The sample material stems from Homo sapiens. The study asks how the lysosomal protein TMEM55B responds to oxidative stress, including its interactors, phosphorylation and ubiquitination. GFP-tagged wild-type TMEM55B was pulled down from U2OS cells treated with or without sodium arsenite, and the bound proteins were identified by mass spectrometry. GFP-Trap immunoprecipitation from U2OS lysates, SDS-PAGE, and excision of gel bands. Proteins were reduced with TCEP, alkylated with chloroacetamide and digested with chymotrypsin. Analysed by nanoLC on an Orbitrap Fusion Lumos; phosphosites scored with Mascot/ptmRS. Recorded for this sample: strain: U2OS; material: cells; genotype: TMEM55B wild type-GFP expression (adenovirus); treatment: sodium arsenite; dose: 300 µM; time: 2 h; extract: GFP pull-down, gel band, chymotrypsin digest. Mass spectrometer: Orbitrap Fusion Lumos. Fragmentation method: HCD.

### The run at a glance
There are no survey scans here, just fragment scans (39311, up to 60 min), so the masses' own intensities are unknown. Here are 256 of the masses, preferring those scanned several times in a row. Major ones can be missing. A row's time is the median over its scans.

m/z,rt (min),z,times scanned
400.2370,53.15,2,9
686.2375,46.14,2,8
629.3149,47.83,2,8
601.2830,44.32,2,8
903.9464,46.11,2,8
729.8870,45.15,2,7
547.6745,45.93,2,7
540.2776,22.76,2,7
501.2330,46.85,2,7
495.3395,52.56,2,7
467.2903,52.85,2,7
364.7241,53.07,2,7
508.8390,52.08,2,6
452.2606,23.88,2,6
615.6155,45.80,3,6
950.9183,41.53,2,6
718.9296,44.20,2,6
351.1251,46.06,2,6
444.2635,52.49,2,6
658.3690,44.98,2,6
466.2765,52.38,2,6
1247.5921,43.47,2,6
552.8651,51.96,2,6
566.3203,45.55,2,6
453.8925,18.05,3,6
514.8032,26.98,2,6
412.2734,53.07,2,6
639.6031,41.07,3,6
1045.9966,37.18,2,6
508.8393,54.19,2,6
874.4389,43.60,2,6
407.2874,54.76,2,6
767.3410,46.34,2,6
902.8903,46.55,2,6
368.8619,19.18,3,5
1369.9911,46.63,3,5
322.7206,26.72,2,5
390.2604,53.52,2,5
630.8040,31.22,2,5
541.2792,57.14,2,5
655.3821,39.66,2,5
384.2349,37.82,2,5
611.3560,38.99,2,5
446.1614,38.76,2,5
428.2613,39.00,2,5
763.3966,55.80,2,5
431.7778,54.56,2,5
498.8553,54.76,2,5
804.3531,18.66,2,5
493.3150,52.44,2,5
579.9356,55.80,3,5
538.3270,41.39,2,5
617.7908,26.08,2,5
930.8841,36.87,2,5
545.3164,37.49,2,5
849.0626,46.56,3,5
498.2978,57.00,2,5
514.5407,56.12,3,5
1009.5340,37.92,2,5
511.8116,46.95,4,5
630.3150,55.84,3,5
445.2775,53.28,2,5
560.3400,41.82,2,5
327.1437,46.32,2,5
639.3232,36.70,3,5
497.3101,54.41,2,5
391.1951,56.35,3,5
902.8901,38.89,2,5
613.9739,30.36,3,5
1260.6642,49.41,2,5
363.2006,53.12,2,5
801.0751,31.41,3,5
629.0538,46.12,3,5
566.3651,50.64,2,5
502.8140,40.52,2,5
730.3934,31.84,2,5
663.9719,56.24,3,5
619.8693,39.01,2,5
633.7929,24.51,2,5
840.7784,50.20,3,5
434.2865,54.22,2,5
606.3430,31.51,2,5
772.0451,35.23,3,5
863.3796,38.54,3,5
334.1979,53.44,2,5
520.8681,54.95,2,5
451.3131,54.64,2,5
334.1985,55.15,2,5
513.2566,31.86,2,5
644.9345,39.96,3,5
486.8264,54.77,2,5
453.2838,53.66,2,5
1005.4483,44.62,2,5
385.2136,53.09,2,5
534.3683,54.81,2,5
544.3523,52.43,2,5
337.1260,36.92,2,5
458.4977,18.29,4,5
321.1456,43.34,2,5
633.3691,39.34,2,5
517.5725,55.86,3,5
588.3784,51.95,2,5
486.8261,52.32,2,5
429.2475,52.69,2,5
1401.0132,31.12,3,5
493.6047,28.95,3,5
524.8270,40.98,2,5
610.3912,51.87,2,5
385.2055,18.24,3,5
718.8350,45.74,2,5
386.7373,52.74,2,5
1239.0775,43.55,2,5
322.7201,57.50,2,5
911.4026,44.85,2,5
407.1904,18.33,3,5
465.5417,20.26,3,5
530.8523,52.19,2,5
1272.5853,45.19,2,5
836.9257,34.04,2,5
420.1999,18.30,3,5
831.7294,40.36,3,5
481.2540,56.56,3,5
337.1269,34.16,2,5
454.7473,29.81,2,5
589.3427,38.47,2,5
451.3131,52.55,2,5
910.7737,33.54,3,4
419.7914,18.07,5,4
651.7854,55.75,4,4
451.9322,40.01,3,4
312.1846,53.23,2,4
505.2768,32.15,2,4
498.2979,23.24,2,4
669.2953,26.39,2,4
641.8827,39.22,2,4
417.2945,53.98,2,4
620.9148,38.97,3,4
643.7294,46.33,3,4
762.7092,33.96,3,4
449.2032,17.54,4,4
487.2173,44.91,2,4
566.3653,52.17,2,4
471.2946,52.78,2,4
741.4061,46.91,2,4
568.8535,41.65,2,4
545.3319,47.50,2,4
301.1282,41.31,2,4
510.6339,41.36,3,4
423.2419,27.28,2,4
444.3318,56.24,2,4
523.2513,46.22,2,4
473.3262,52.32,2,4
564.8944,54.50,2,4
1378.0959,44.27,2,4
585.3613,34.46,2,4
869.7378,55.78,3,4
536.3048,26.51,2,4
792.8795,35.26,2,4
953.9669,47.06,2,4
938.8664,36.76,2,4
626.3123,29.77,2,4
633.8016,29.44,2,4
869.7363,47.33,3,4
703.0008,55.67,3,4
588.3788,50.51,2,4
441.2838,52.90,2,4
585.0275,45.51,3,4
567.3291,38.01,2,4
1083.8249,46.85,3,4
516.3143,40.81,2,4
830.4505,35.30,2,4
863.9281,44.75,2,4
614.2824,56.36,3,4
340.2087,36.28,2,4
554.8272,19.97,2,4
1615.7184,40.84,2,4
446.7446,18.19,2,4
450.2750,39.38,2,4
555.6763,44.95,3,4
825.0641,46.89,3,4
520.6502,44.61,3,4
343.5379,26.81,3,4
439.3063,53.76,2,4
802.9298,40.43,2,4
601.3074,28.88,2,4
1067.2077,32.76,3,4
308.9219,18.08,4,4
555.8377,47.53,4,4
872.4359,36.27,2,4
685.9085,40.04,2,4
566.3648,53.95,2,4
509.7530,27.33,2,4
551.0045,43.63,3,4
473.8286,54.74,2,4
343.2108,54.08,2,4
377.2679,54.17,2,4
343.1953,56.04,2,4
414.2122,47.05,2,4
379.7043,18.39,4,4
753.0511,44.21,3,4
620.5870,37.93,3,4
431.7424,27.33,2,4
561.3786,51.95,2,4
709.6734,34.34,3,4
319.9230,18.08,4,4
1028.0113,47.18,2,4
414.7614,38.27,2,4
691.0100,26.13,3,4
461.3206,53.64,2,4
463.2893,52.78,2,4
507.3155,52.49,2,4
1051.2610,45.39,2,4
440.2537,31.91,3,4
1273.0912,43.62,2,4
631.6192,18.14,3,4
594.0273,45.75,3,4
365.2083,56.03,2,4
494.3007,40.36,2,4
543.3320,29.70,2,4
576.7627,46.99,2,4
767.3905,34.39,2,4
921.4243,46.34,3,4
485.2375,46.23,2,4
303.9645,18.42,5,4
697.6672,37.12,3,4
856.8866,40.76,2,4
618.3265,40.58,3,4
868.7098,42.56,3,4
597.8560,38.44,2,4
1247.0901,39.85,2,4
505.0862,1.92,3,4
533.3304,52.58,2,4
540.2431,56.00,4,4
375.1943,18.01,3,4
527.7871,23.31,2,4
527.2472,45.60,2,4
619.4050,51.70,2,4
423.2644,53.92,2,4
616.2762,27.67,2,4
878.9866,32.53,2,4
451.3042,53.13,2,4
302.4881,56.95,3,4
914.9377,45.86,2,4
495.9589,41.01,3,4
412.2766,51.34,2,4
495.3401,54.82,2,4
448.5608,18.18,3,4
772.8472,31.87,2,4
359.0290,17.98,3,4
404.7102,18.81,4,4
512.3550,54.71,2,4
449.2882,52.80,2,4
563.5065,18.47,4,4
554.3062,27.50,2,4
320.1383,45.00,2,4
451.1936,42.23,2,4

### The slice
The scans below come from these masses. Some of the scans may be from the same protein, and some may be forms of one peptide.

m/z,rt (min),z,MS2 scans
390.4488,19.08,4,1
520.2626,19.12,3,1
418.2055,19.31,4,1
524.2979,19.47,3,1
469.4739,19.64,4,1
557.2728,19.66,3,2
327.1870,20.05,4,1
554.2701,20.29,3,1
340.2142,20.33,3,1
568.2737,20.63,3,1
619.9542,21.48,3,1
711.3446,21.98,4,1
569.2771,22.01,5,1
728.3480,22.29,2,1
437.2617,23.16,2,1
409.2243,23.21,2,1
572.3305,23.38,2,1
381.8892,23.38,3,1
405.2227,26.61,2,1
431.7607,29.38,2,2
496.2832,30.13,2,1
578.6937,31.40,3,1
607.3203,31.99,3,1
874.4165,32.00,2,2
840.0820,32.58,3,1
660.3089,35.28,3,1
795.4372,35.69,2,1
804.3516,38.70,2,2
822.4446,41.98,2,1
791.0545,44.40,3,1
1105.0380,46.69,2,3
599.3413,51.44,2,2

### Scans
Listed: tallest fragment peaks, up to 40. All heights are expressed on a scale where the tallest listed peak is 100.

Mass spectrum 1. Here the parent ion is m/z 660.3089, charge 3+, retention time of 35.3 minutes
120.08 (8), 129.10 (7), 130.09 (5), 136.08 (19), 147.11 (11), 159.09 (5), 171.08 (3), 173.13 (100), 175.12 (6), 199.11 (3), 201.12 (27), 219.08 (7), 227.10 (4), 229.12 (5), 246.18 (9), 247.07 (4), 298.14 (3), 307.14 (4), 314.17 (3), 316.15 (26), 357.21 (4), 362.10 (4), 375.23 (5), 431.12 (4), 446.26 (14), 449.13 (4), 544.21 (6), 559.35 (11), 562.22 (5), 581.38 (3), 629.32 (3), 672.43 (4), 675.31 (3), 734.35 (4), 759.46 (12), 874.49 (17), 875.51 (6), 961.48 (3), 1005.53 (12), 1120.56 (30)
Fragment assignments: none
Candidate: no reliable match
A peptide near this m/z would explain some peaks: SLDMDSIIAEVK/2 at m/z 660.84, with y1 147.11, b2 201.12, y2 246.18, b3 316.15, y3 375.23, y4 446.26, y5 559.35, b5 562.22, y6 672.43, y7 759.46, y8 874.49, y9 1005.53, y10 1120.56

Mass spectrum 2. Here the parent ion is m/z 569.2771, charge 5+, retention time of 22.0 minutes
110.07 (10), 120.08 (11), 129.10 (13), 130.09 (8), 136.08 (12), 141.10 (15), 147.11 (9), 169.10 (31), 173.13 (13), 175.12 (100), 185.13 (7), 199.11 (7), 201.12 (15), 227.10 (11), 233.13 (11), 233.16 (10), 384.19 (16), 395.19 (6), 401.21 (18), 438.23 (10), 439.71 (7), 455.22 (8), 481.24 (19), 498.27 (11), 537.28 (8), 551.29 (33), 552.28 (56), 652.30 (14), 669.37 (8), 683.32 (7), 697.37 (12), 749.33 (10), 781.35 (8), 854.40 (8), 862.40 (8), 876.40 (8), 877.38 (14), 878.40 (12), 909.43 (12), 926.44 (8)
Fragment assignments:
175.12 y1 +R
652.30 y5
781.35 y6 +E
878.40 y7 +P
439.71 y7^2+
926.44 b17^2+
455.22 internal-QTPQ
110.07 immonium H
136.08 immonium Y
Candidate: GSLQTPQNRPHGHQSPELPEGYEQR
Posterior probability: 0.90
From: E3 ubiquitin-protein ligase SMURF1 (SMURF1, Q9HCE7)

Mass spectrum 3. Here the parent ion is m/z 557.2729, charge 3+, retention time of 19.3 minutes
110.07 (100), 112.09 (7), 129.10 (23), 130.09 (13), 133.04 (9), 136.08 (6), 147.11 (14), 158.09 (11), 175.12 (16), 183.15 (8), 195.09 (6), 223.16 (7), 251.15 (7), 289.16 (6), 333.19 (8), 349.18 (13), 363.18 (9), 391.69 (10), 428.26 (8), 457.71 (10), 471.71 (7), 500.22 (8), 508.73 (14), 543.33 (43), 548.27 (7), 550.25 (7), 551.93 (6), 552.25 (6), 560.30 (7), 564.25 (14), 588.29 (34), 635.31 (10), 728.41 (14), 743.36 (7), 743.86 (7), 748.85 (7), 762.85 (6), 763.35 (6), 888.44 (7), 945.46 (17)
Fragment assignments:
175.12 y1 +R
333.19 y3 +TG
543.33 y5 +PI
728.41 y7 +GQ
888.44 y8 +C[+57.0215]
945.46 y9 +G
158.09 b3^2+ +RGT
428.26 b4 +L
588.29 b5 +C[+57.0215]
363.18 b6^2+ +H
391.69 b7^2+ +G
471.71 b8^2+ +C[+57.0215]
500.22 b9^2+ +G
564.25 b10^2+ +Q
748.85 y14-NH3^2+
560.30 a5
195.09 internal-HG
110.07 immonium H
112.09 immonium R-NH3
133.04 immonium C(cam)
Candidate: RGTLC[+57.0215]HGC[+57.0215]GQPITGR
Posterior probability: 0.99
From: Leupaxin (LPXN, O60711)

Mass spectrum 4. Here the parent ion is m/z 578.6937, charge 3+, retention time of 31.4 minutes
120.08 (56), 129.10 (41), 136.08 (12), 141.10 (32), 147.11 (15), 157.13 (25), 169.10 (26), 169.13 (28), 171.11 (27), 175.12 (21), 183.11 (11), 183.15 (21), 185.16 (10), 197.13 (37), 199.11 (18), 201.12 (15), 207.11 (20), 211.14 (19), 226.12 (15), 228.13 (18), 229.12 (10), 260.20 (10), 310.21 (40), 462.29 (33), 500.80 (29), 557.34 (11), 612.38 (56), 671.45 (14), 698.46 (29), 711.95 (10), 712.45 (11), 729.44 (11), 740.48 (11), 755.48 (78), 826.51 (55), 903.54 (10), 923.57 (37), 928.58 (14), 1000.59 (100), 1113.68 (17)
Fragment assignments:
175.12 y1 +R
612.38 y5
740.48 y6 +K
903.54 y7 +Y
1000.59 y8 +P
500.80 y8^2+
1113.68 y9 +L
557.34 y9^2+
711.95 y12^2+ +PVL
211.14 b2 +LP
183.15 a2
310.21 internal-PVL
136.08 immonium Y
712.45 y12^2+ isotope
Candidate: LPTPVLLPYKPQVIR
Posterior probability: 0.99
From: MMS19 nucleotide excision repair protein homolog (MMS19, Q96T76)
Probable co-eluting peptide: FSPAGPILSIR/2 at m/z 579.34, with y6 698.46, y7 755.48, y8 826.51, y9 923.57

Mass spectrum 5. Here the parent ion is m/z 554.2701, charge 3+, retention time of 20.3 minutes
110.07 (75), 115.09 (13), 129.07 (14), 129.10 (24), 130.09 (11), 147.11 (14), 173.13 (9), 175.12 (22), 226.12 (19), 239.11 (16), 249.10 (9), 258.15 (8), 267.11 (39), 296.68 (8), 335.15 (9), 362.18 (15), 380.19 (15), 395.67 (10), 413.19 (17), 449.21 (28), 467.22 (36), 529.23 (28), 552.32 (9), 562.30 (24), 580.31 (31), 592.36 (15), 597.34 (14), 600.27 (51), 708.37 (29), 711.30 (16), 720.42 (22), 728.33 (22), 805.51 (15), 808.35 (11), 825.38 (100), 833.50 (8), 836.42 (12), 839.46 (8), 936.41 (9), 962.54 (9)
Fragment assignments:
175.12 y1 +R
335.15 y2 +C[+57.0215]
529.23 y4 +GH
600.27 y5 +A
728.33 y6 +Q
825.38 y7 +P
413.19 y7^2+
267.11 b2 +HE
380.19 b3 +L
467.22 b4 +S
580.31 b5 +L
708.37 b6 +Q
836.42 b7 +Q
711.30 y6-NH3
808.35 y7-NH3
936.41 y8-NH3
249.10 b2-H2O
362.18 b3-H2O
449.21 b4-H2O
562.30 b5-H2O
239.11 a2
552.32 a5
129.07 internal-AG
226.12 internal-QP
110.07 immonium H
Candidate: HELSLQQPQAGHC[+57.0215]R
Posterior probability: 0.99
From: E3 ubiquitin-protein ligase SMURF1 (SMURF1, Q9HCE7)
Probable co-eluting peptide: RLPPQQIEK/2 at m/z 554.83, with y1 147.11, b5 592.36, b6 720.42, y7 839.46, b8 962.54

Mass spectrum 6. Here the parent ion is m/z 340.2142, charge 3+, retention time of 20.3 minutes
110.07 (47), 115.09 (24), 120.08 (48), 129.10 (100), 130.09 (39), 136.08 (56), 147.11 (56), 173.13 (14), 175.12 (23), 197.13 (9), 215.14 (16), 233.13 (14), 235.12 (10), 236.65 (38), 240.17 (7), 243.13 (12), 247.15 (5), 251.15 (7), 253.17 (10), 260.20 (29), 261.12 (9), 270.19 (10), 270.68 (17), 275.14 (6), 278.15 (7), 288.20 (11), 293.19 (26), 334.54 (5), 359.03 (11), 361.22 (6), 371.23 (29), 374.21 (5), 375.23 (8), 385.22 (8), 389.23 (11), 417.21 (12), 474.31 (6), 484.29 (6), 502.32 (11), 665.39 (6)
Fragment assignments:
147.11 y1 +K
260.20 y2 +L
389.23 y3 +E
502.32 y4 +L
665.39 y5 +Y
129.10 b2^2+ +KK
130.09 y1-NH3
371.23 y3-H2O
240.17 b2-NH3
334.54 parent-NH3^3+
215.14 internal-LE-CO
233.13 internal-PY-CO
243.13 internal-LE
261.12 internal-PY
374.21 internal-PYL
136.08 immonium Y
Candidate: KKPYLELK
Posterior probability: 0.99
From: Ubiquitin carboxyl-terminal hydrolase 4 (USP4, Q13107)

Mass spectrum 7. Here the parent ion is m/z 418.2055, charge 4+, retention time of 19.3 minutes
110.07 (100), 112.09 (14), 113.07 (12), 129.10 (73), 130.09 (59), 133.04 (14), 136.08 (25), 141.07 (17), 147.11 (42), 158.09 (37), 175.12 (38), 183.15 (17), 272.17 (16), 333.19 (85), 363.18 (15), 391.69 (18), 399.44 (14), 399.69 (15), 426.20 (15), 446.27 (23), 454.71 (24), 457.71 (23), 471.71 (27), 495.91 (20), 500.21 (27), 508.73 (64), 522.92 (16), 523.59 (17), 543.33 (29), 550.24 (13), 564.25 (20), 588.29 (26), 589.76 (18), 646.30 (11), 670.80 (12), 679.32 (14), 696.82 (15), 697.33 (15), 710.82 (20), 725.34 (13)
The same neutral mass as scan 3, in a different charge state and at about the same time. Shared peaks include that scan's b6^2+, b7^2+, b8^2+, b9^2+, b10^2+, y1, y3 and y5.
Fragment assignments:
175.12 y1 +R
333.19 y3 +TG
446.27 y4 +I
543.33 y5 +P
272.17 y5^2+
158.09 b3^2+ +RGT
588.29 b5 +LC[+57.0215]
725.34 b6 +H
363.18 b6^2+
391.69 b7^2+ +G
471.71 b8^2+ +C[+57.0215]
500.21 b9^2+ +G
564.25 b10^2+ +Q
110.07 immonium H
112.09 immonium R-NH3
133.04 immonium C(cam)
Candidate: RGTLC[+57.0215]HGC[+57.0215]GQPITGR
Posterior probability: 0.99
From: Leupaxin (LPXN, O60711)

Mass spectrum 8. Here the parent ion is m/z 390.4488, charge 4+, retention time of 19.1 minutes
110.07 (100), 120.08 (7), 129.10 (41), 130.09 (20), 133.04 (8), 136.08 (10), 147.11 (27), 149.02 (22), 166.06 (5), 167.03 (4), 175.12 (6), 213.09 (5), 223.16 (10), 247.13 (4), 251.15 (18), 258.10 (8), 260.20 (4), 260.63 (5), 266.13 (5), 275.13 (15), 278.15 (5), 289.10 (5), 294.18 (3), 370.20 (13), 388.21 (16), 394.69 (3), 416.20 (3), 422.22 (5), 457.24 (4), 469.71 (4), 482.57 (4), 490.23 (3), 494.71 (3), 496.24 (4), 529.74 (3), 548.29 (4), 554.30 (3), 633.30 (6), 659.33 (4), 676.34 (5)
Fragment assignments:
147.11 y1 +K
260.20 y2 +L
548.29 y4 +C[+57.0215]Q
676.34 y5 +Q
529.74 y8^2+ +MNH
482.57 y11^3+ +HHI
251.15 b2 +LH
388.21 b3 +H
129.10 y1-H2O
130.09 y1-NH3
370.20 b3-H2O
223.16 a2
247.13 internal-HH-CO
266.13 internal-HQ
275.13 internal-HH
289.10 internal-QC[+57.0215]
496.24 internal-HIMN
110.07 immonium H
133.04 immonium C(cam)
Candidate: LHHIMNHQC[+57.0215]QLK
Posterior probability: 0.99
From: E3 ubiquitin-protein ligase SMURF1 (SMURF1, Q9HCE7)

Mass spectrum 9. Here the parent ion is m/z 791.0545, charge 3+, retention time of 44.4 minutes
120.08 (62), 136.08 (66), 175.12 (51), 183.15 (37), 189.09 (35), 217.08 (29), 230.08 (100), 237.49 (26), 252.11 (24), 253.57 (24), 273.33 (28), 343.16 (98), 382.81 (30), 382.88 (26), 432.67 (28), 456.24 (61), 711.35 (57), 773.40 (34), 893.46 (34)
Fragment assignments: none
Candidate: no confident match

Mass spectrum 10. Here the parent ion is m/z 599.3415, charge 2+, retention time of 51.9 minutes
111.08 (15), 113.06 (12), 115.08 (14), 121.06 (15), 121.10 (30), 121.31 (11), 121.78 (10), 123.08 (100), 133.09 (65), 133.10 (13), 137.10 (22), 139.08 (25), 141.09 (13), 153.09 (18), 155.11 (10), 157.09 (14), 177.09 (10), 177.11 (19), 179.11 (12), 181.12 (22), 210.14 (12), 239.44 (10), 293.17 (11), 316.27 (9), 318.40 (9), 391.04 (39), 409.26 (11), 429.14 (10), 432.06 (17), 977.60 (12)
Fragment assignments: none
Candidate: no peptide assigned

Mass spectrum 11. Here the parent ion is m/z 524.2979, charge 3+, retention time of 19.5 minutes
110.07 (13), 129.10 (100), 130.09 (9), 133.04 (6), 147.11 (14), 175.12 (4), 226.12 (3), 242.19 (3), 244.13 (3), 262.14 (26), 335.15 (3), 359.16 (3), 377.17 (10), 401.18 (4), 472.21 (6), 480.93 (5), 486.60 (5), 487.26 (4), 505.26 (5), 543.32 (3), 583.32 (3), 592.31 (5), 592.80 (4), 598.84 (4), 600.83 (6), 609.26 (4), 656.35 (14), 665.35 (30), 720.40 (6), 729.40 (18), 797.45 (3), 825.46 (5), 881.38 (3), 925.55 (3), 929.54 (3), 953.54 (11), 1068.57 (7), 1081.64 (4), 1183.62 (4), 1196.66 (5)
Fragment assignments:
147.11 y1 +K
262.14 y2 +D
377.17 y3 +D
505.26 y4 +K
543.32 y9^2+
600.83 y10^2+ +D
665.35 y11^2+ +E
729.40 y12^2+ +K
486.60 y12^3+
242.19 b2 +IK
953.54 b8
129.10 y1-H2O
130.09 y1-NH3
244.13 y2-H2O
359.16 y3-H2O
487.26 y4-H2O
656.35 y11-H2O^2+
720.40 y12-H2O^2+
925.55 a8
401.18 internal-EDR
Candidate: IKEDRPITIKDDK
Posterior probability: 0.99
From: Vacuolar protein sorting-associated protein 28 homolog (VPS28, Q9UK41)

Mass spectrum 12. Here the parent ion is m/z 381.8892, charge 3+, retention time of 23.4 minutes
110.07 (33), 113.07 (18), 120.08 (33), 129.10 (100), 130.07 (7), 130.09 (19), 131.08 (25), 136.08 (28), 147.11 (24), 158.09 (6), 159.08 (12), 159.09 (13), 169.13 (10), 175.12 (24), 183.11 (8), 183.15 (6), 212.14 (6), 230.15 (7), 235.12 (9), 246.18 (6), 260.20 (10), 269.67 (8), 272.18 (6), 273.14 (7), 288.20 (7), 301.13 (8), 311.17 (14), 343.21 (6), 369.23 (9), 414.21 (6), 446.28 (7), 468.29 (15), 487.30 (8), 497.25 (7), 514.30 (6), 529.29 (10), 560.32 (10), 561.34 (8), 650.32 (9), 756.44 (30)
Fragment assignments:
147.11 y1 +K
260.20 y2 +L
446.28 y3 +W
560.32 y4 +N
756.44 y6 +PV
159.08 b2 +GT
129.10 y1-H2O
130.09 y1-NH3
131.08 a2
311.17 internal-PVN
414.21 internal-NWL
497.25 internal-PVNW
159.09 immonium W
Candidate: GTTKPVNWLK
Posterior probability: 0.99
From: Cell cycle control protein 50A (TMEM30A, Q9NV96)

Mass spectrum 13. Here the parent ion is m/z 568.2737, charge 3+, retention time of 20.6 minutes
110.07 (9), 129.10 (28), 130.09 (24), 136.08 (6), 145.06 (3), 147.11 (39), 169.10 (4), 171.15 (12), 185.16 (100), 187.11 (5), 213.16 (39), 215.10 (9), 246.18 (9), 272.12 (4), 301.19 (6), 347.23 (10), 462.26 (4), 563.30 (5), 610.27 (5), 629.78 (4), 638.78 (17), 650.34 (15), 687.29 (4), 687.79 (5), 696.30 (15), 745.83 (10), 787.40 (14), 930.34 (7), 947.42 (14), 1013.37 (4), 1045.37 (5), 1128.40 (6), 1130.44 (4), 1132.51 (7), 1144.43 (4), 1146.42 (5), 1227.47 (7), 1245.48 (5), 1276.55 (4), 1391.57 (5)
Fragment assignments:
147.11 y1 +K
246.18 y2 +V
347.23 y3 +T
462.26 y4 +D
563.30 y5 +T
650.34 y6 +S
787.40 y7 +H
947.42 y8 +C[+57.0215]
1132.51 y10 +GQ
610.27 y11^2+ +S
1276.55 y12 +G
638.78 y12^2+
1391.57 y13 +D
696.30 y13^2+
745.83 y14^2+ +V
213.16 b2 +IV
129.10 y1-H2O
130.09 y1-NH3
629.78 y12-H2O^2+
687.29 y13-H2O^2+
687.79 y13-NH3^2+
185.16 a2
145.06 internal-GS
187.11 internal-VD-CO
215.10 internal-VD
272.12 internal-VDG
110.07 immonium H
Candidate: IVVDGSGQC[+57.0215]HSTDTVK
Posterior probability: 0.99
From: E3 ubiquitin-protein ligase SMURF1 (SMURF1, Q9HCE7)

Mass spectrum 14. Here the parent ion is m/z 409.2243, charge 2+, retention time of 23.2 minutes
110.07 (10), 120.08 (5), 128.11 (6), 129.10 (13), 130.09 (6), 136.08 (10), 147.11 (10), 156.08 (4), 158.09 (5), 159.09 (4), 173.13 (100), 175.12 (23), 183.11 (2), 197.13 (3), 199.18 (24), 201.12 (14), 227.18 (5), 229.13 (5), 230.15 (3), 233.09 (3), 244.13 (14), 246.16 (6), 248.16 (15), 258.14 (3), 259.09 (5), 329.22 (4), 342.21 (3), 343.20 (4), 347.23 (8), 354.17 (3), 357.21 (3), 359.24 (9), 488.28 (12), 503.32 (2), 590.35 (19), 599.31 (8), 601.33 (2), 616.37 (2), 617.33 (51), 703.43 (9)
Fragment assignments:
175.12 y1 +R
246.16 y2 +A
359.24 y3 +L
488.28 y4 +E
617.33 y5 +E
201.12 b2 +SI
158.09 y1-NH3
229.13 y2-NH3
342.21 y3-NH3
599.31 y5-H2O
183.11 b2-H2O
173.13 a2
259.09 internal-EE
Candidate: SIEELAR
Posterior probability: 0.99
From: Vacuolar protein sorting-associated protein 37A (VPS37A, Q8NEZ2)

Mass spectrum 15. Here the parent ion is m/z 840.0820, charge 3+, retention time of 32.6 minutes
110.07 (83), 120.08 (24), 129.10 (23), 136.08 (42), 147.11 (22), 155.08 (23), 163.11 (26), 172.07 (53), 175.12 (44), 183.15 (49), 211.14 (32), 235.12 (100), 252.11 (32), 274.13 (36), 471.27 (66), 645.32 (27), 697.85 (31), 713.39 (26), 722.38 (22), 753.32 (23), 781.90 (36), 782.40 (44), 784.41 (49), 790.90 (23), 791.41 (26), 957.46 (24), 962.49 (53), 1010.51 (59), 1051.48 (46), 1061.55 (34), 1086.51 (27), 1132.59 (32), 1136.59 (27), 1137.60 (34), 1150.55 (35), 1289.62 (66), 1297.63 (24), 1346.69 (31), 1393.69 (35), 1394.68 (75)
Fragment assignments:
175.12 y1 +R
471.27 y4 +PAQ
713.39 y6 +EL
957.46 y8 +DE
1086.51 y9 +E
Candidate: EPSQPLPLPSEGSLEDEELPAQR
Posterior probability: 0.60
Also possible: another sequence or form (confidence 0.40)
From: E3 ubiquitin-protein ligase SMURF1 (SMURF1, Q9HCE7), if the peptide is right

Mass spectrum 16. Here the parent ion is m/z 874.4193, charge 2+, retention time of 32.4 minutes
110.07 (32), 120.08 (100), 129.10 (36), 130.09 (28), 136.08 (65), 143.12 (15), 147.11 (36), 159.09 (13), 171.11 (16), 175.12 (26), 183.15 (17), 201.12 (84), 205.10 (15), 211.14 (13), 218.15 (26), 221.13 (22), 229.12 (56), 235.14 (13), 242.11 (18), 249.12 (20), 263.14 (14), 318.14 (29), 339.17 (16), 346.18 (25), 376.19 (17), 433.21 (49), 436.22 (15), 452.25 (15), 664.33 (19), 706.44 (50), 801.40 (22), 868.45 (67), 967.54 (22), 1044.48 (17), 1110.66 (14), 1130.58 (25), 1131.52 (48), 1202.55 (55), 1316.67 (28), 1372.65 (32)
Fragment assignments:
147.11 y1 +K
218.15 y2 +A
436.22 y4 +SM
664.33 y6 +DL
801.40 y7 +H
1044.48 y9 +NE
1131.52 y10 +S
1202.55 y11 +A
1372.65 y13 +GL
229.12 b2 +DL
376.19 b3 +F
433.21 b4 +G
129.10 y1-H2O
130.09 y1-NH3
201.12 a2
143.12 internal-GL-CO
171.11 internal-GL
205.10 internal-FG
110.07 immonium H
120.08 immonium F
Candidate: DLFGLASNEHDLSMAK
Posterior probability: 0.99
From: DCC-interacting protein 13-beta (APPL2, Q8NEU8)

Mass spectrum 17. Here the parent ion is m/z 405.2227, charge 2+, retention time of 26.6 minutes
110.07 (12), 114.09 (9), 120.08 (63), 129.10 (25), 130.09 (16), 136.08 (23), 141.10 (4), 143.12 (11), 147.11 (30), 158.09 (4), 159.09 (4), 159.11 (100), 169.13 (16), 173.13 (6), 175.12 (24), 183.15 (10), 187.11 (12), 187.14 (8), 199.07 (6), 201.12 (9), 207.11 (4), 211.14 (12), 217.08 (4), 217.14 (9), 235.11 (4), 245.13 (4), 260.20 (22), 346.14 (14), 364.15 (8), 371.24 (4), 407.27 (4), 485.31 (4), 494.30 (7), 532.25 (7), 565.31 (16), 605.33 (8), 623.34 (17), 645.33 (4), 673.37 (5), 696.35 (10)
Fragment assignments:
147.11 y1 +K
260.20 y2 +L
407.27 y3 +F
494.30 y4 +S
623.34 y5 +E
187.11 b2 +SV
129.10 y1-H2O
130.09 y1-NH3
605.33 y5-H2O
159.11 a2
199.07 internal-ES-H2O
207.11 internal-SF-CO
217.08 internal-ES
235.11 internal-SF
346.14 internal-ESF-H2O
364.15 internal-ESF
120.08 immonium F
Candidate: SVESFLK
Posterior probability: 0.99
From: Ras GTPase-activating protein 4B (RASA4B, C9J798)

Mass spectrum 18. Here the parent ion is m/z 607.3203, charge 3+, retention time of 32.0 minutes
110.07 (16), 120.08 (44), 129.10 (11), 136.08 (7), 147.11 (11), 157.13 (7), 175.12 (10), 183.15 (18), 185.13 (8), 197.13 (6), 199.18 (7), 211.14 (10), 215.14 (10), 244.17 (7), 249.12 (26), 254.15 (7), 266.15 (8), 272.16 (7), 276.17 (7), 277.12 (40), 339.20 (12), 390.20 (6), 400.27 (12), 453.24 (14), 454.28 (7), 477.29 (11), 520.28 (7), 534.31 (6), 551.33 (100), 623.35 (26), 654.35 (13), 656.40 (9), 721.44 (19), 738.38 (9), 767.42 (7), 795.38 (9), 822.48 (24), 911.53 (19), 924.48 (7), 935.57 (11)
Fragment assignments:
147.11 y1 +K
623.35 y5
738.38 y6 +D
924.48 y8 +SV
211.14 b2 +PI
339.20 b3 +Q
654.35 b6 +LSD
767.42 b7 +L
129.10 y1-H2O
183.15 a2
110.07 immonium H
Candidate: PIQLSDLESVDPELHK
Posterior probability: 0.99
From: E3 ubiquitin-protein ligase SMURF1 (SMURF1, Q9HCE7)

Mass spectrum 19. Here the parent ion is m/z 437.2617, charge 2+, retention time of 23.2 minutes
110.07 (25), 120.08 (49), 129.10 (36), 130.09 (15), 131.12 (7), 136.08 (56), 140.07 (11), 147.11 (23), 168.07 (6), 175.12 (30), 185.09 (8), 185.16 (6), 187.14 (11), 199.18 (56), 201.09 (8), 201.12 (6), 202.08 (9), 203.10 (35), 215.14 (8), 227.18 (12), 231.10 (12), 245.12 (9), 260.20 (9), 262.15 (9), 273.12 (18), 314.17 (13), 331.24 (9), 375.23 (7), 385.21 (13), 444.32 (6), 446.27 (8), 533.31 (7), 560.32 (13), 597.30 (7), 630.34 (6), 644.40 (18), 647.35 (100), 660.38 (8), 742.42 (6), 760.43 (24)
Fragment assignments:
175.12 y1 +R
262.15 y2 +S
375.23 y3 +I
446.27 y4 +A
560.32 y5 +N
647.35 y6 +S
760.43 y7 +L
227.18 b2 +LL
245.12 y2-NH3
742.42 y7-H2O
199.18 a2
273.12 internal-SNA
Candidate: LLSNAISR
Posterior probability: 0.99
From: E3 ubiquitin-protein ligase SMURF1 (SMURF1, Q9HCE7)

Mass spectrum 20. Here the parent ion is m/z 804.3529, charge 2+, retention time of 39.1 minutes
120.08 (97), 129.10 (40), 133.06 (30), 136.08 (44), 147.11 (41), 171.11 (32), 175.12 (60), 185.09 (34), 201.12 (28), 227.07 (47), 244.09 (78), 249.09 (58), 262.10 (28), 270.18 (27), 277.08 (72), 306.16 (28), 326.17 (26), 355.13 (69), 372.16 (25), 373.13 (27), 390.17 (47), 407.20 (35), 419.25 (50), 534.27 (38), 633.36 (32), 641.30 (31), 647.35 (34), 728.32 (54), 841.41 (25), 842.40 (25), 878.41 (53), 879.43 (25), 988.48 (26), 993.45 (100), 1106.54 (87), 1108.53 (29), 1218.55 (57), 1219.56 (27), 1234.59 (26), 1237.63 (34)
Fragment assignments:
147.11 y1 +K
407.20 y3 +ME
641.30 y5 +SF
728.32 y6 +S
841.41 y7 +L
988.48 y8 +F
1218.55 y10 +DD
277.08 b2 +M[+15.9949]E
390.17 b3 +I
129.10 y1-H2O
326.17 b3-CH4SO
372.16 b3-H2O
249.09 a2
120.08 immonium F
Candidate: M[+15.9949]EIDDFLSSFMEK
Posterior probability: 0.99
From: Vacuolar protein sorting-associated protein 37A (VPS37A, Q8NEZ2)

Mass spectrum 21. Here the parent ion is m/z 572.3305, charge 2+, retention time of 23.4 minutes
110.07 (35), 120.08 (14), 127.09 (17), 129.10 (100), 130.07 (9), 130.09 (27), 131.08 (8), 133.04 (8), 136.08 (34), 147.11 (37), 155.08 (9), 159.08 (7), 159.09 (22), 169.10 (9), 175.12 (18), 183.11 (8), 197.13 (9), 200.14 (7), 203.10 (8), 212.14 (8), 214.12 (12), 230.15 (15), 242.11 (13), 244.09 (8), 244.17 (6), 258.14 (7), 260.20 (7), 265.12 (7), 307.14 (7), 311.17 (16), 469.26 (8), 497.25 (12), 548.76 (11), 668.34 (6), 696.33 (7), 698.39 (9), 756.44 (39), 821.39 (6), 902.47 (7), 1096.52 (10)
The same neutral mass as scan 12, in a different charge state and at about the same time. The peaks in common include scan 12's b2, y1, y2 and y6.
Fragment assignments:
147.11 y1 +K
260.20 y2 +L
756.44 y6
159.08 b2 +GT
698.39 b7
129.10 y1-H2O
130.09 y1-NH3
242.11 b3-H2O
131.08 a2
311.17 internal-PVN
497.25 internal-PVNW
159.09 immonium W
Candidate: GTTKPVNWLK
Posterior probability: 0.99
From: Cell cycle control protein 50A (TMEM30A, Q9NV96)

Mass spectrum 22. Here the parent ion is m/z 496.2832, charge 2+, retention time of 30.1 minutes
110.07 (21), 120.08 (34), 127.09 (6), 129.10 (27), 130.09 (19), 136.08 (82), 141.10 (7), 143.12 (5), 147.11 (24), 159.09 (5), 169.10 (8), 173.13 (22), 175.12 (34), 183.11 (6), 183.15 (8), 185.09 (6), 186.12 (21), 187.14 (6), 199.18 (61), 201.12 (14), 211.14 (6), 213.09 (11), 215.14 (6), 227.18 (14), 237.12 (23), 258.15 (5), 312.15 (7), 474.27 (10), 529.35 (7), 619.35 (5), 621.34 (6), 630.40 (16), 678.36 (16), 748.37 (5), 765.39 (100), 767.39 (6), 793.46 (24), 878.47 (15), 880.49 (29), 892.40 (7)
Fragment assignments:
175.12 y1 +R
474.27 y4 +GLE
621.34 y5 +F
678.36 y6 +G
765.39 y7 +S
878.47 y8 +L
227.18 b2 +LL
199.18 a2
173.13 internal-LS-CO
183.11 internal-LS-H2O
201.12 internal-LS
258.15 internal-LSG
120.08 immonium F
Candidate: LLSGFGLER
Posterior probability: 0.99
From: Tensin-1 (TNS1, Q9HBL0)

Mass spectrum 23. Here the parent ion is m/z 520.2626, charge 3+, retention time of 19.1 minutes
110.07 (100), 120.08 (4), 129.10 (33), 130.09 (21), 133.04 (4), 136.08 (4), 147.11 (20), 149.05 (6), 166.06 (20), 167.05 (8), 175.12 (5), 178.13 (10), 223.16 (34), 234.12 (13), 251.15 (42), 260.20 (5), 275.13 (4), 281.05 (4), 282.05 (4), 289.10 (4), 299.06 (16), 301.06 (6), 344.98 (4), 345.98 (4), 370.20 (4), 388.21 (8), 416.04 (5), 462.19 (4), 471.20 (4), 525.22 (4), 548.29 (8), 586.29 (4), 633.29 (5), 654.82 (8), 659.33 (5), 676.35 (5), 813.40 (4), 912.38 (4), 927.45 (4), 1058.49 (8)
Same neutral mass as scan 8, at another charge and at about the same time. Shared peaks include scan 8's b2, b3, y1, y2, y4 and y5.
Fragment assignments:
147.11 y1 +K
260.20 y2 +L
548.29 y4 +C[+57.0215]Q
676.35 y5 +Q
813.40 y6 +H
927.45 y7 +N
1058.49 y8 +M
586.29 y9^2+ +I
654.82 y10^2+ +H
251.15 b2 +LH
388.21 b3 +H
129.10 y1-H2O
130.09 y1-NH3
659.33 y5-NH3
370.20 b3-H2O
223.16 a2
275.13 internal-HH
289.10 internal-QC[+57.0215]
110.07 immonium H
133.04 immonium C(cam)
Candidate: LHHIMNHQC[+57.0215]QLK
Posterior probability: 0.99
From: E3 ubiquitin-protein ligase SMURF1 (SMURF1, Q9HCE7)

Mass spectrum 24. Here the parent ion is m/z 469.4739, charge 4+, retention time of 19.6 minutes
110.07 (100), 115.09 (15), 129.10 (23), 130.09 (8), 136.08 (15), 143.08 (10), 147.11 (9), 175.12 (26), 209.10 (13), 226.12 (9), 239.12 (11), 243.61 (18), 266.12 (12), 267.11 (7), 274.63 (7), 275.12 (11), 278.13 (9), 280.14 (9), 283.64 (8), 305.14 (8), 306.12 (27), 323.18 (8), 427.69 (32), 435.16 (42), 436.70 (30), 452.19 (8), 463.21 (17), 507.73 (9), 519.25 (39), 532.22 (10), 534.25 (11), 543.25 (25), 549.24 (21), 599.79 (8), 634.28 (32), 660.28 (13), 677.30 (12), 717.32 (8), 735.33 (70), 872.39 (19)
Fragment assignments:
175.12 y1 +R
519.25 y5
634.28 y6 +D
735.33 y7 +T
872.39 y8 +H
436.70 y8^2+
507.73 y10^2+ +AA
543.25 y11^2+ +A
599.79 y12^2+ +L
452.19 b4
549.24 b5 +P
275.12 b5^2+
677.30 b6 +Q
717.32 y7-H2O
427.69 y8-H2O^2+
463.21 y9-H2O^2+
534.25 y11-H2O^2+
305.14 b3-H2O
306.12 b3-NH3
435.16 b4-NH3
532.22 b5-NH3
266.12 b5-H2O^2+
660.28 b6-NH3
115.09 internal-AA-CO
143.08 internal-AA
209.10 internal-AH
226.12 internal-PQ
239.12 internal-HT
267.11 internal-HE
280.14 internal-AAH
110.07 immonium H
Candidate: QGHEPQLAAAHTDGASER
Posterior probability: 0.99
From: V-type proton ATPase 116 kDa subunit a 3 (TCIRG1, Q13488)

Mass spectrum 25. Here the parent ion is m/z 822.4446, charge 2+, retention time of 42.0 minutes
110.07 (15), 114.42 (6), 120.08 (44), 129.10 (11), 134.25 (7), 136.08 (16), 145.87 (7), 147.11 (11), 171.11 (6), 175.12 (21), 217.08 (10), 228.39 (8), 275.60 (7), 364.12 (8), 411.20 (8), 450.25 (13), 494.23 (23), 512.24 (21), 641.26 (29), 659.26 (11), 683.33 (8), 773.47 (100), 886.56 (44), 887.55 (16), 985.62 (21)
Fragment assignments:
175.12 y1 +R
450.25 y3 +QF
773.47 y6 +PII
886.56 y7 +L
985.62 y8 +V
512.24 b5
659.26 b6 +M[+15.9949]
494.23 b5-H2O
641.26 b6-H2O
217.08 internal-DT
364.12 internal-DTM[+15.9949]
120.08 immonium F
Candidate: [-17.0265]-QLADTM[+15.9949]VLPIIQFR
Posterior probability: 0.90
From: DCC-interacting protein 13-beta (APPL2, Q8NEU8)

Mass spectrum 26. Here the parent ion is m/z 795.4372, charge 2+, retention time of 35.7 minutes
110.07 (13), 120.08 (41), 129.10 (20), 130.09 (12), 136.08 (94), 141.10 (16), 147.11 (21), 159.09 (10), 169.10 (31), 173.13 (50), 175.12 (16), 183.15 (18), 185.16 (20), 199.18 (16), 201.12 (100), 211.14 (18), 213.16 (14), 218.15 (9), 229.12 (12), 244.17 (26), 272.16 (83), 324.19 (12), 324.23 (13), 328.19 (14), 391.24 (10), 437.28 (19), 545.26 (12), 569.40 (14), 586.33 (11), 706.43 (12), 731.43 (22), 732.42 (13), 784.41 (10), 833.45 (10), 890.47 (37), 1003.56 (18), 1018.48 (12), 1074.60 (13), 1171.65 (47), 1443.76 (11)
Fragment assignments:
147.11 y1 +K
244.17 y2 +P
391.24 y3 +F
833.45 y8
890.47 y9 +G
1003.56 y10 +I
1074.60 y11 +A
1171.65 y12 +P
586.33 y12^2+
201.12 b2 +SI
272.16 b3 +A
1443.76 b15
129.10 y1-H2O
130.09 y1-NH3
173.13 a2
141.10 internal-PA-CO
169.10 internal-PA
120.08 immonium F
Candidate: SIAFPAIGTGNLGFPK
Posterior probability: 0.99
From: Protein mono-ADP-ribosyltransferase PARP14 (PARP14, Q460N5)

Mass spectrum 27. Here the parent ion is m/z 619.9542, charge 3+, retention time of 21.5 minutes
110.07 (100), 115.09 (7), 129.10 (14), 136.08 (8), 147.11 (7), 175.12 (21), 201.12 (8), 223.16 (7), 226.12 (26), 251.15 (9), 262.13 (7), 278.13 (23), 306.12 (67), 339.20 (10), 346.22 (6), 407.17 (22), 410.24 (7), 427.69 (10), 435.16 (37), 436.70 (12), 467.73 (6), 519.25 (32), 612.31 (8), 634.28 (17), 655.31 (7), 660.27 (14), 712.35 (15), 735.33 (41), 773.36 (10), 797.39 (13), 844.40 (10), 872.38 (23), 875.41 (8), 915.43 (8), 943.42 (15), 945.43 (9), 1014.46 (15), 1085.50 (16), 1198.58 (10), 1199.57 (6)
Relative to scan 24, the neutral mass is about 17.03 Da lighter. The peaks in common include scan 24's y1, y5, y6, y7, y8 and y8^2+. Shifted by that mass: scan 24's b4 to 435.16, b6 to 660.27.
Fragment assignments:
175.12 y1 +R
519.25 y5
634.28 y6 +D
735.33 y7 +T
872.38 y8 +H
436.70 y8^2+
943.42 y9 +A
1014.46 y10 +A
1085.50 y11 +A
1198.58 y12 +L
712.35 y14^2+ +PQ
306.12 b3 +[-17.0265]-QGH
435.16 b4 +E
660.27 b6 +PQ
773.36 b7 +L
844.40 b8 +A
915.43 b9 +A
427.69 y8-H2O^2+
655.31 y13-NH3^2+
278.13 a3
407.17 a4
226.12 internal-PQ
339.20 internal-PQL
410.24 internal-PQLA
110.07 immonium H
Candidate: [-17.0265]-QGHEPQLAAAHTDGASER
Posterior probability: 0.99
From: V-type proton ATPase 116 kDa subunit a 3 (TCIRG1, Q13488)

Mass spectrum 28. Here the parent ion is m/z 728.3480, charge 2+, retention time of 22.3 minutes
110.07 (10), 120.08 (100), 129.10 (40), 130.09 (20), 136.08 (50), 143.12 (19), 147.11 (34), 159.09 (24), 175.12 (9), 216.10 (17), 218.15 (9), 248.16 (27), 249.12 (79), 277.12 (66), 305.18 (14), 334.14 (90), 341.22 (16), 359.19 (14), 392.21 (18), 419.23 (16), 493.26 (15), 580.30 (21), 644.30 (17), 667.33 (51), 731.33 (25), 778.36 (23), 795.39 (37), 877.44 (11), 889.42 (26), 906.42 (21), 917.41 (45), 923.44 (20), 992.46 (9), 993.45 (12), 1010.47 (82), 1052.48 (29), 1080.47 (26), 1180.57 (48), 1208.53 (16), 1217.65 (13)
Fragment assignments:
147.11 y1 +K
248.16 y2 +T
644.30 b6
731.33 b7 +S
917.41 b8 +W
1080.47 b9 +Y
1208.53 b10 +Q
129.10 y1-H2O
130.09 y1-NH3
359.19 y3-NH3
889.42 a8
1052.48 a9
136.08 immonium Y
159.09 immonium W
Candidate: SRAEAESWYQTK
Posterior probability: 0.98
From: Keratin, type II cytoskeletal 6A (KRT6A, P02538) (or a close relative), a common contaminant

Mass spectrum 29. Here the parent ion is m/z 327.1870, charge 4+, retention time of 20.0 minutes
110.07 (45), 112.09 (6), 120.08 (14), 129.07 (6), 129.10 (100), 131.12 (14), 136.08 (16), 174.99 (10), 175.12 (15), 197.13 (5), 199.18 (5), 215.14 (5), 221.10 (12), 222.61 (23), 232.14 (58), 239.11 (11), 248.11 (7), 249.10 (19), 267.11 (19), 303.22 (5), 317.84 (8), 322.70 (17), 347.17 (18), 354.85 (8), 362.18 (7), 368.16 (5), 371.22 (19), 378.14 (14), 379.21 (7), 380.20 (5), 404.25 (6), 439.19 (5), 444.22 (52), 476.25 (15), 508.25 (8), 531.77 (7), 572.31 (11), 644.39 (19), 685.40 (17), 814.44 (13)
Fragment assignments:
175.12 y1 +R
232.14 y2 +G
347.17 y3 +N[+0.9840]
444.22 y4 +P
222.61 y4^2+
572.31 y5 +K
685.40 y6 +L
814.44 y7 +E
476.25 y8^2+ +H
317.84 y8^3+
531.77 y9-NH3^2+
199.18 a2
239.11 internal-HE-CO
249.10 internal-HE-H2O
267.11 internal-HE
379.21 internal-LQH
508.25 internal-LQHE
110.07 immonium H
112.09 immonium R-NH3
Candidate: ILQHELKPN[+0.9840]GR
Posterior probability: 0.99
From: E3 ubiquitin-protein ligase SMURF1 (SMURF1, Q9HCE7)

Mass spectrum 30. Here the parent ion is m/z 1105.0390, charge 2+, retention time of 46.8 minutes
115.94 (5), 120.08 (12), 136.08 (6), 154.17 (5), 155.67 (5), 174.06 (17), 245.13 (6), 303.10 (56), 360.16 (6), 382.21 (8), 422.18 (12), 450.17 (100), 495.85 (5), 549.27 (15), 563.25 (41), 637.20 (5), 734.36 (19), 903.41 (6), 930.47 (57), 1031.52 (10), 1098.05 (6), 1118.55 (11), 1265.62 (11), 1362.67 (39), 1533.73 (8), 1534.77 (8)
Fragment assignments:
549.27 y4
734.36 y6 +GQ
930.47 y8 +PV
1031.52 y9 +T
1118.55 y10 +S
1265.62 y11 +F
1362.67 y12 +P
1533.73 y14 +GN
174.06 b1 +[+42.0106]-M
303.10 b2 +E
450.17 b3 +F
563.25 b4 +L
422.18 a3
120.08 immonium F
Candidate: [+42.0106]-MEFLLGNPFSTPVGQC[+57.0215]LEK
Posterior probability: 0.99
From: TOM1-like protein 2 (TOM1L2, Q6ZVM7)

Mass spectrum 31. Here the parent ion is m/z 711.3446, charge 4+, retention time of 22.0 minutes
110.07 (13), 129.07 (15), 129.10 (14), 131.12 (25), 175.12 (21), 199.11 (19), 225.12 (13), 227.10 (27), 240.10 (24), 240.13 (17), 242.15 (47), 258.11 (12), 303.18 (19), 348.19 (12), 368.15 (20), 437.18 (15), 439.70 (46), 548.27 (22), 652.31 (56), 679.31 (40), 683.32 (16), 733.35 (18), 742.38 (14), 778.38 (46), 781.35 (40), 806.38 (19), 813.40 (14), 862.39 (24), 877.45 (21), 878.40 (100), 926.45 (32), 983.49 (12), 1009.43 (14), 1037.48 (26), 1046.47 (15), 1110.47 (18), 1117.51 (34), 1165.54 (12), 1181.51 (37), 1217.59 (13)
Same neutral mass as scan 2, in a different charge state and at about the same time. Shared peaks include scan 2's b17^2+, y1, y5, y6, y7 and y7^2+.
Fragment assignments:
175.12 y1 +R
303.18 y2 +Q
652.31 y5 +GYE
781.35 y6 +E
878.40 y7 +P
439.70 y7^2+
813.40 b15^2+
926.45 b17^2+ +PE
240.13 b3-H2O
110.07 immonium H
Candidate: GSLQTPQNRPHGHQSPELPEGYEQR
Posterior probability: 0.90
From: E3 ubiquitin-protein ligase SMURF1 (SMURF1, Q9HCE7)

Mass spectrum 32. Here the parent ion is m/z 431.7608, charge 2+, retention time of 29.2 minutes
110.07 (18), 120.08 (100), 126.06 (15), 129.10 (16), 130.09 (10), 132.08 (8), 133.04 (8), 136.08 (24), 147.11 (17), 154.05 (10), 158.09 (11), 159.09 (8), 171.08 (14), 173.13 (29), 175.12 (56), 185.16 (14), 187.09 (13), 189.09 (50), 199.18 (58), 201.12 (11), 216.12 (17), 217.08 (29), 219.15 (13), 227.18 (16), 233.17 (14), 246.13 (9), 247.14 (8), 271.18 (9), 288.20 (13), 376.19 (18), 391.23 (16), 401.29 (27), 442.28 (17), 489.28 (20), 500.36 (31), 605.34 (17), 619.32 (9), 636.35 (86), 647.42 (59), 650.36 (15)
Fragment assignments:
175.12 y1 +R
376.19 y3 +SN
489.28 y4 +L
636.35 y5 +F
227.18 b2 +LI
158.09 y1-NH3
619.32 y5-NH3
199.18 a2
173.13 internal-LS-CO
201.12 internal-LS
120.08 immonium F
Candidate: LIFLSNR
Posterior probability: 0.60
Also possible: another sequence or form (confidence 0.40)

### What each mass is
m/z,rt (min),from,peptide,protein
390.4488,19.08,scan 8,LHHIMNHQC[+57.0215]QLK,SMURF1
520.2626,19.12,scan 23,LHHIMNHQC[+57.0215]QLK,SMURF1
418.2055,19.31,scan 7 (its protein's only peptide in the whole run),RGTLC[+57.0215]HGC[+57.0215]GQPITGR,LPXN (rests on one peptide)
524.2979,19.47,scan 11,IKEDRPITIKDDK,VPS28
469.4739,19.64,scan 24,QGHEPQLAAAHTDGASER,TCIRG1
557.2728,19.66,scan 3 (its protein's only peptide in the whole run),RGTLC[+57.0215]HGC[+57.0215]GQPITGR,LPXN (rests on one peptide)
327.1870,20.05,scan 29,ILQHELKPN[+0.9840]GR,SMURF1
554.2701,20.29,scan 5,HELSLQQPQAGHC[+57.0215]R,SMURF1
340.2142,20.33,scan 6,KKPYLELK,USP4
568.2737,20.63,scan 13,IVVDGSGQC[+57.0215]HSTDTVK,SMURF1
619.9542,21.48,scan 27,[-17.0265]-QGHEPQLAAAHTDGASER,TCIRG1
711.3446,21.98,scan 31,GSLQTPQNRPHGHQSPELPEGYEQR,SMURF1
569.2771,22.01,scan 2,GSLQTPQNRPHGHQSPELPEGYEQR,SMURF1
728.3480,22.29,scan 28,SRAEAESWYQTK,"KRT6A (or a close relative), a contaminant"
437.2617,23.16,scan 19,LLSNAISR,SMURF1
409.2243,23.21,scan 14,SIEELAR,VPS37A
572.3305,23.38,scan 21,GTTKPVNWLK,TMEM30A
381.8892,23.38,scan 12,GTTKPVNWLK,TMEM30A
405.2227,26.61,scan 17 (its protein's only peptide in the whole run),SVESFLK,RASA4B (rests on one peptide)
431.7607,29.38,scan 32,LIFLSNR (uncertain),-
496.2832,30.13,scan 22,LLSGFGLER,TNS1
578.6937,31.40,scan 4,LPTPVLLPYKPQVIR,MMS19
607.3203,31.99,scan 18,PIQLSDLESVDPELHK,SMURF1
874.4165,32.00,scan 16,DLFGLASNEHDLSMAK,APPL2
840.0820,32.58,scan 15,EPSQPLPLPSEGSLEDEELPAQR (uncertain),"SMURF1, if the peptide is right"
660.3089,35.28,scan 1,not assigned,-
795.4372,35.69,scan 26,SIAFPAIGTGNLGFPK,PARP14
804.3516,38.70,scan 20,M[+15.9949]EIDDFLSSFMEK,VPS37A
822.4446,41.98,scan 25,[-17.0265]-QLADTM[+15.9949]VLPIIQFR,APPL2
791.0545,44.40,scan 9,not assigned,-
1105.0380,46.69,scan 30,[+42.0106]-MEFLLGNPFSTPVGQC[+57.0215]LEK,TOM1L2
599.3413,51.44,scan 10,not assigned,-

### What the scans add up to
- Scans 2, 5, 8, 13, 18, 19, 23, 29 and 31: 7 peptides of E3 ubiquitin-protein ligase SMURF1 (SMURF1, Q9HCE7). These scans cover residues 40-55, 100-107, 219-243, 339-350, 387-400, 522-537 and 565-575 of its 757 residues. Scan 15 may belong here too.
- Scans 14 and 20: 2 peptides of Vacuolar protein sorting-associated protein 37A (VPS37A, Q8NEZ2). These scans cover residues 275-281 and 357-369 of its 397 residues.
- Scans 16 and 25: 2 peptides of DCC-interacting protein 13-beta (APPL2, Q8NEU8). These scans cover residues 106-119 and 131-146 of its 664 residues.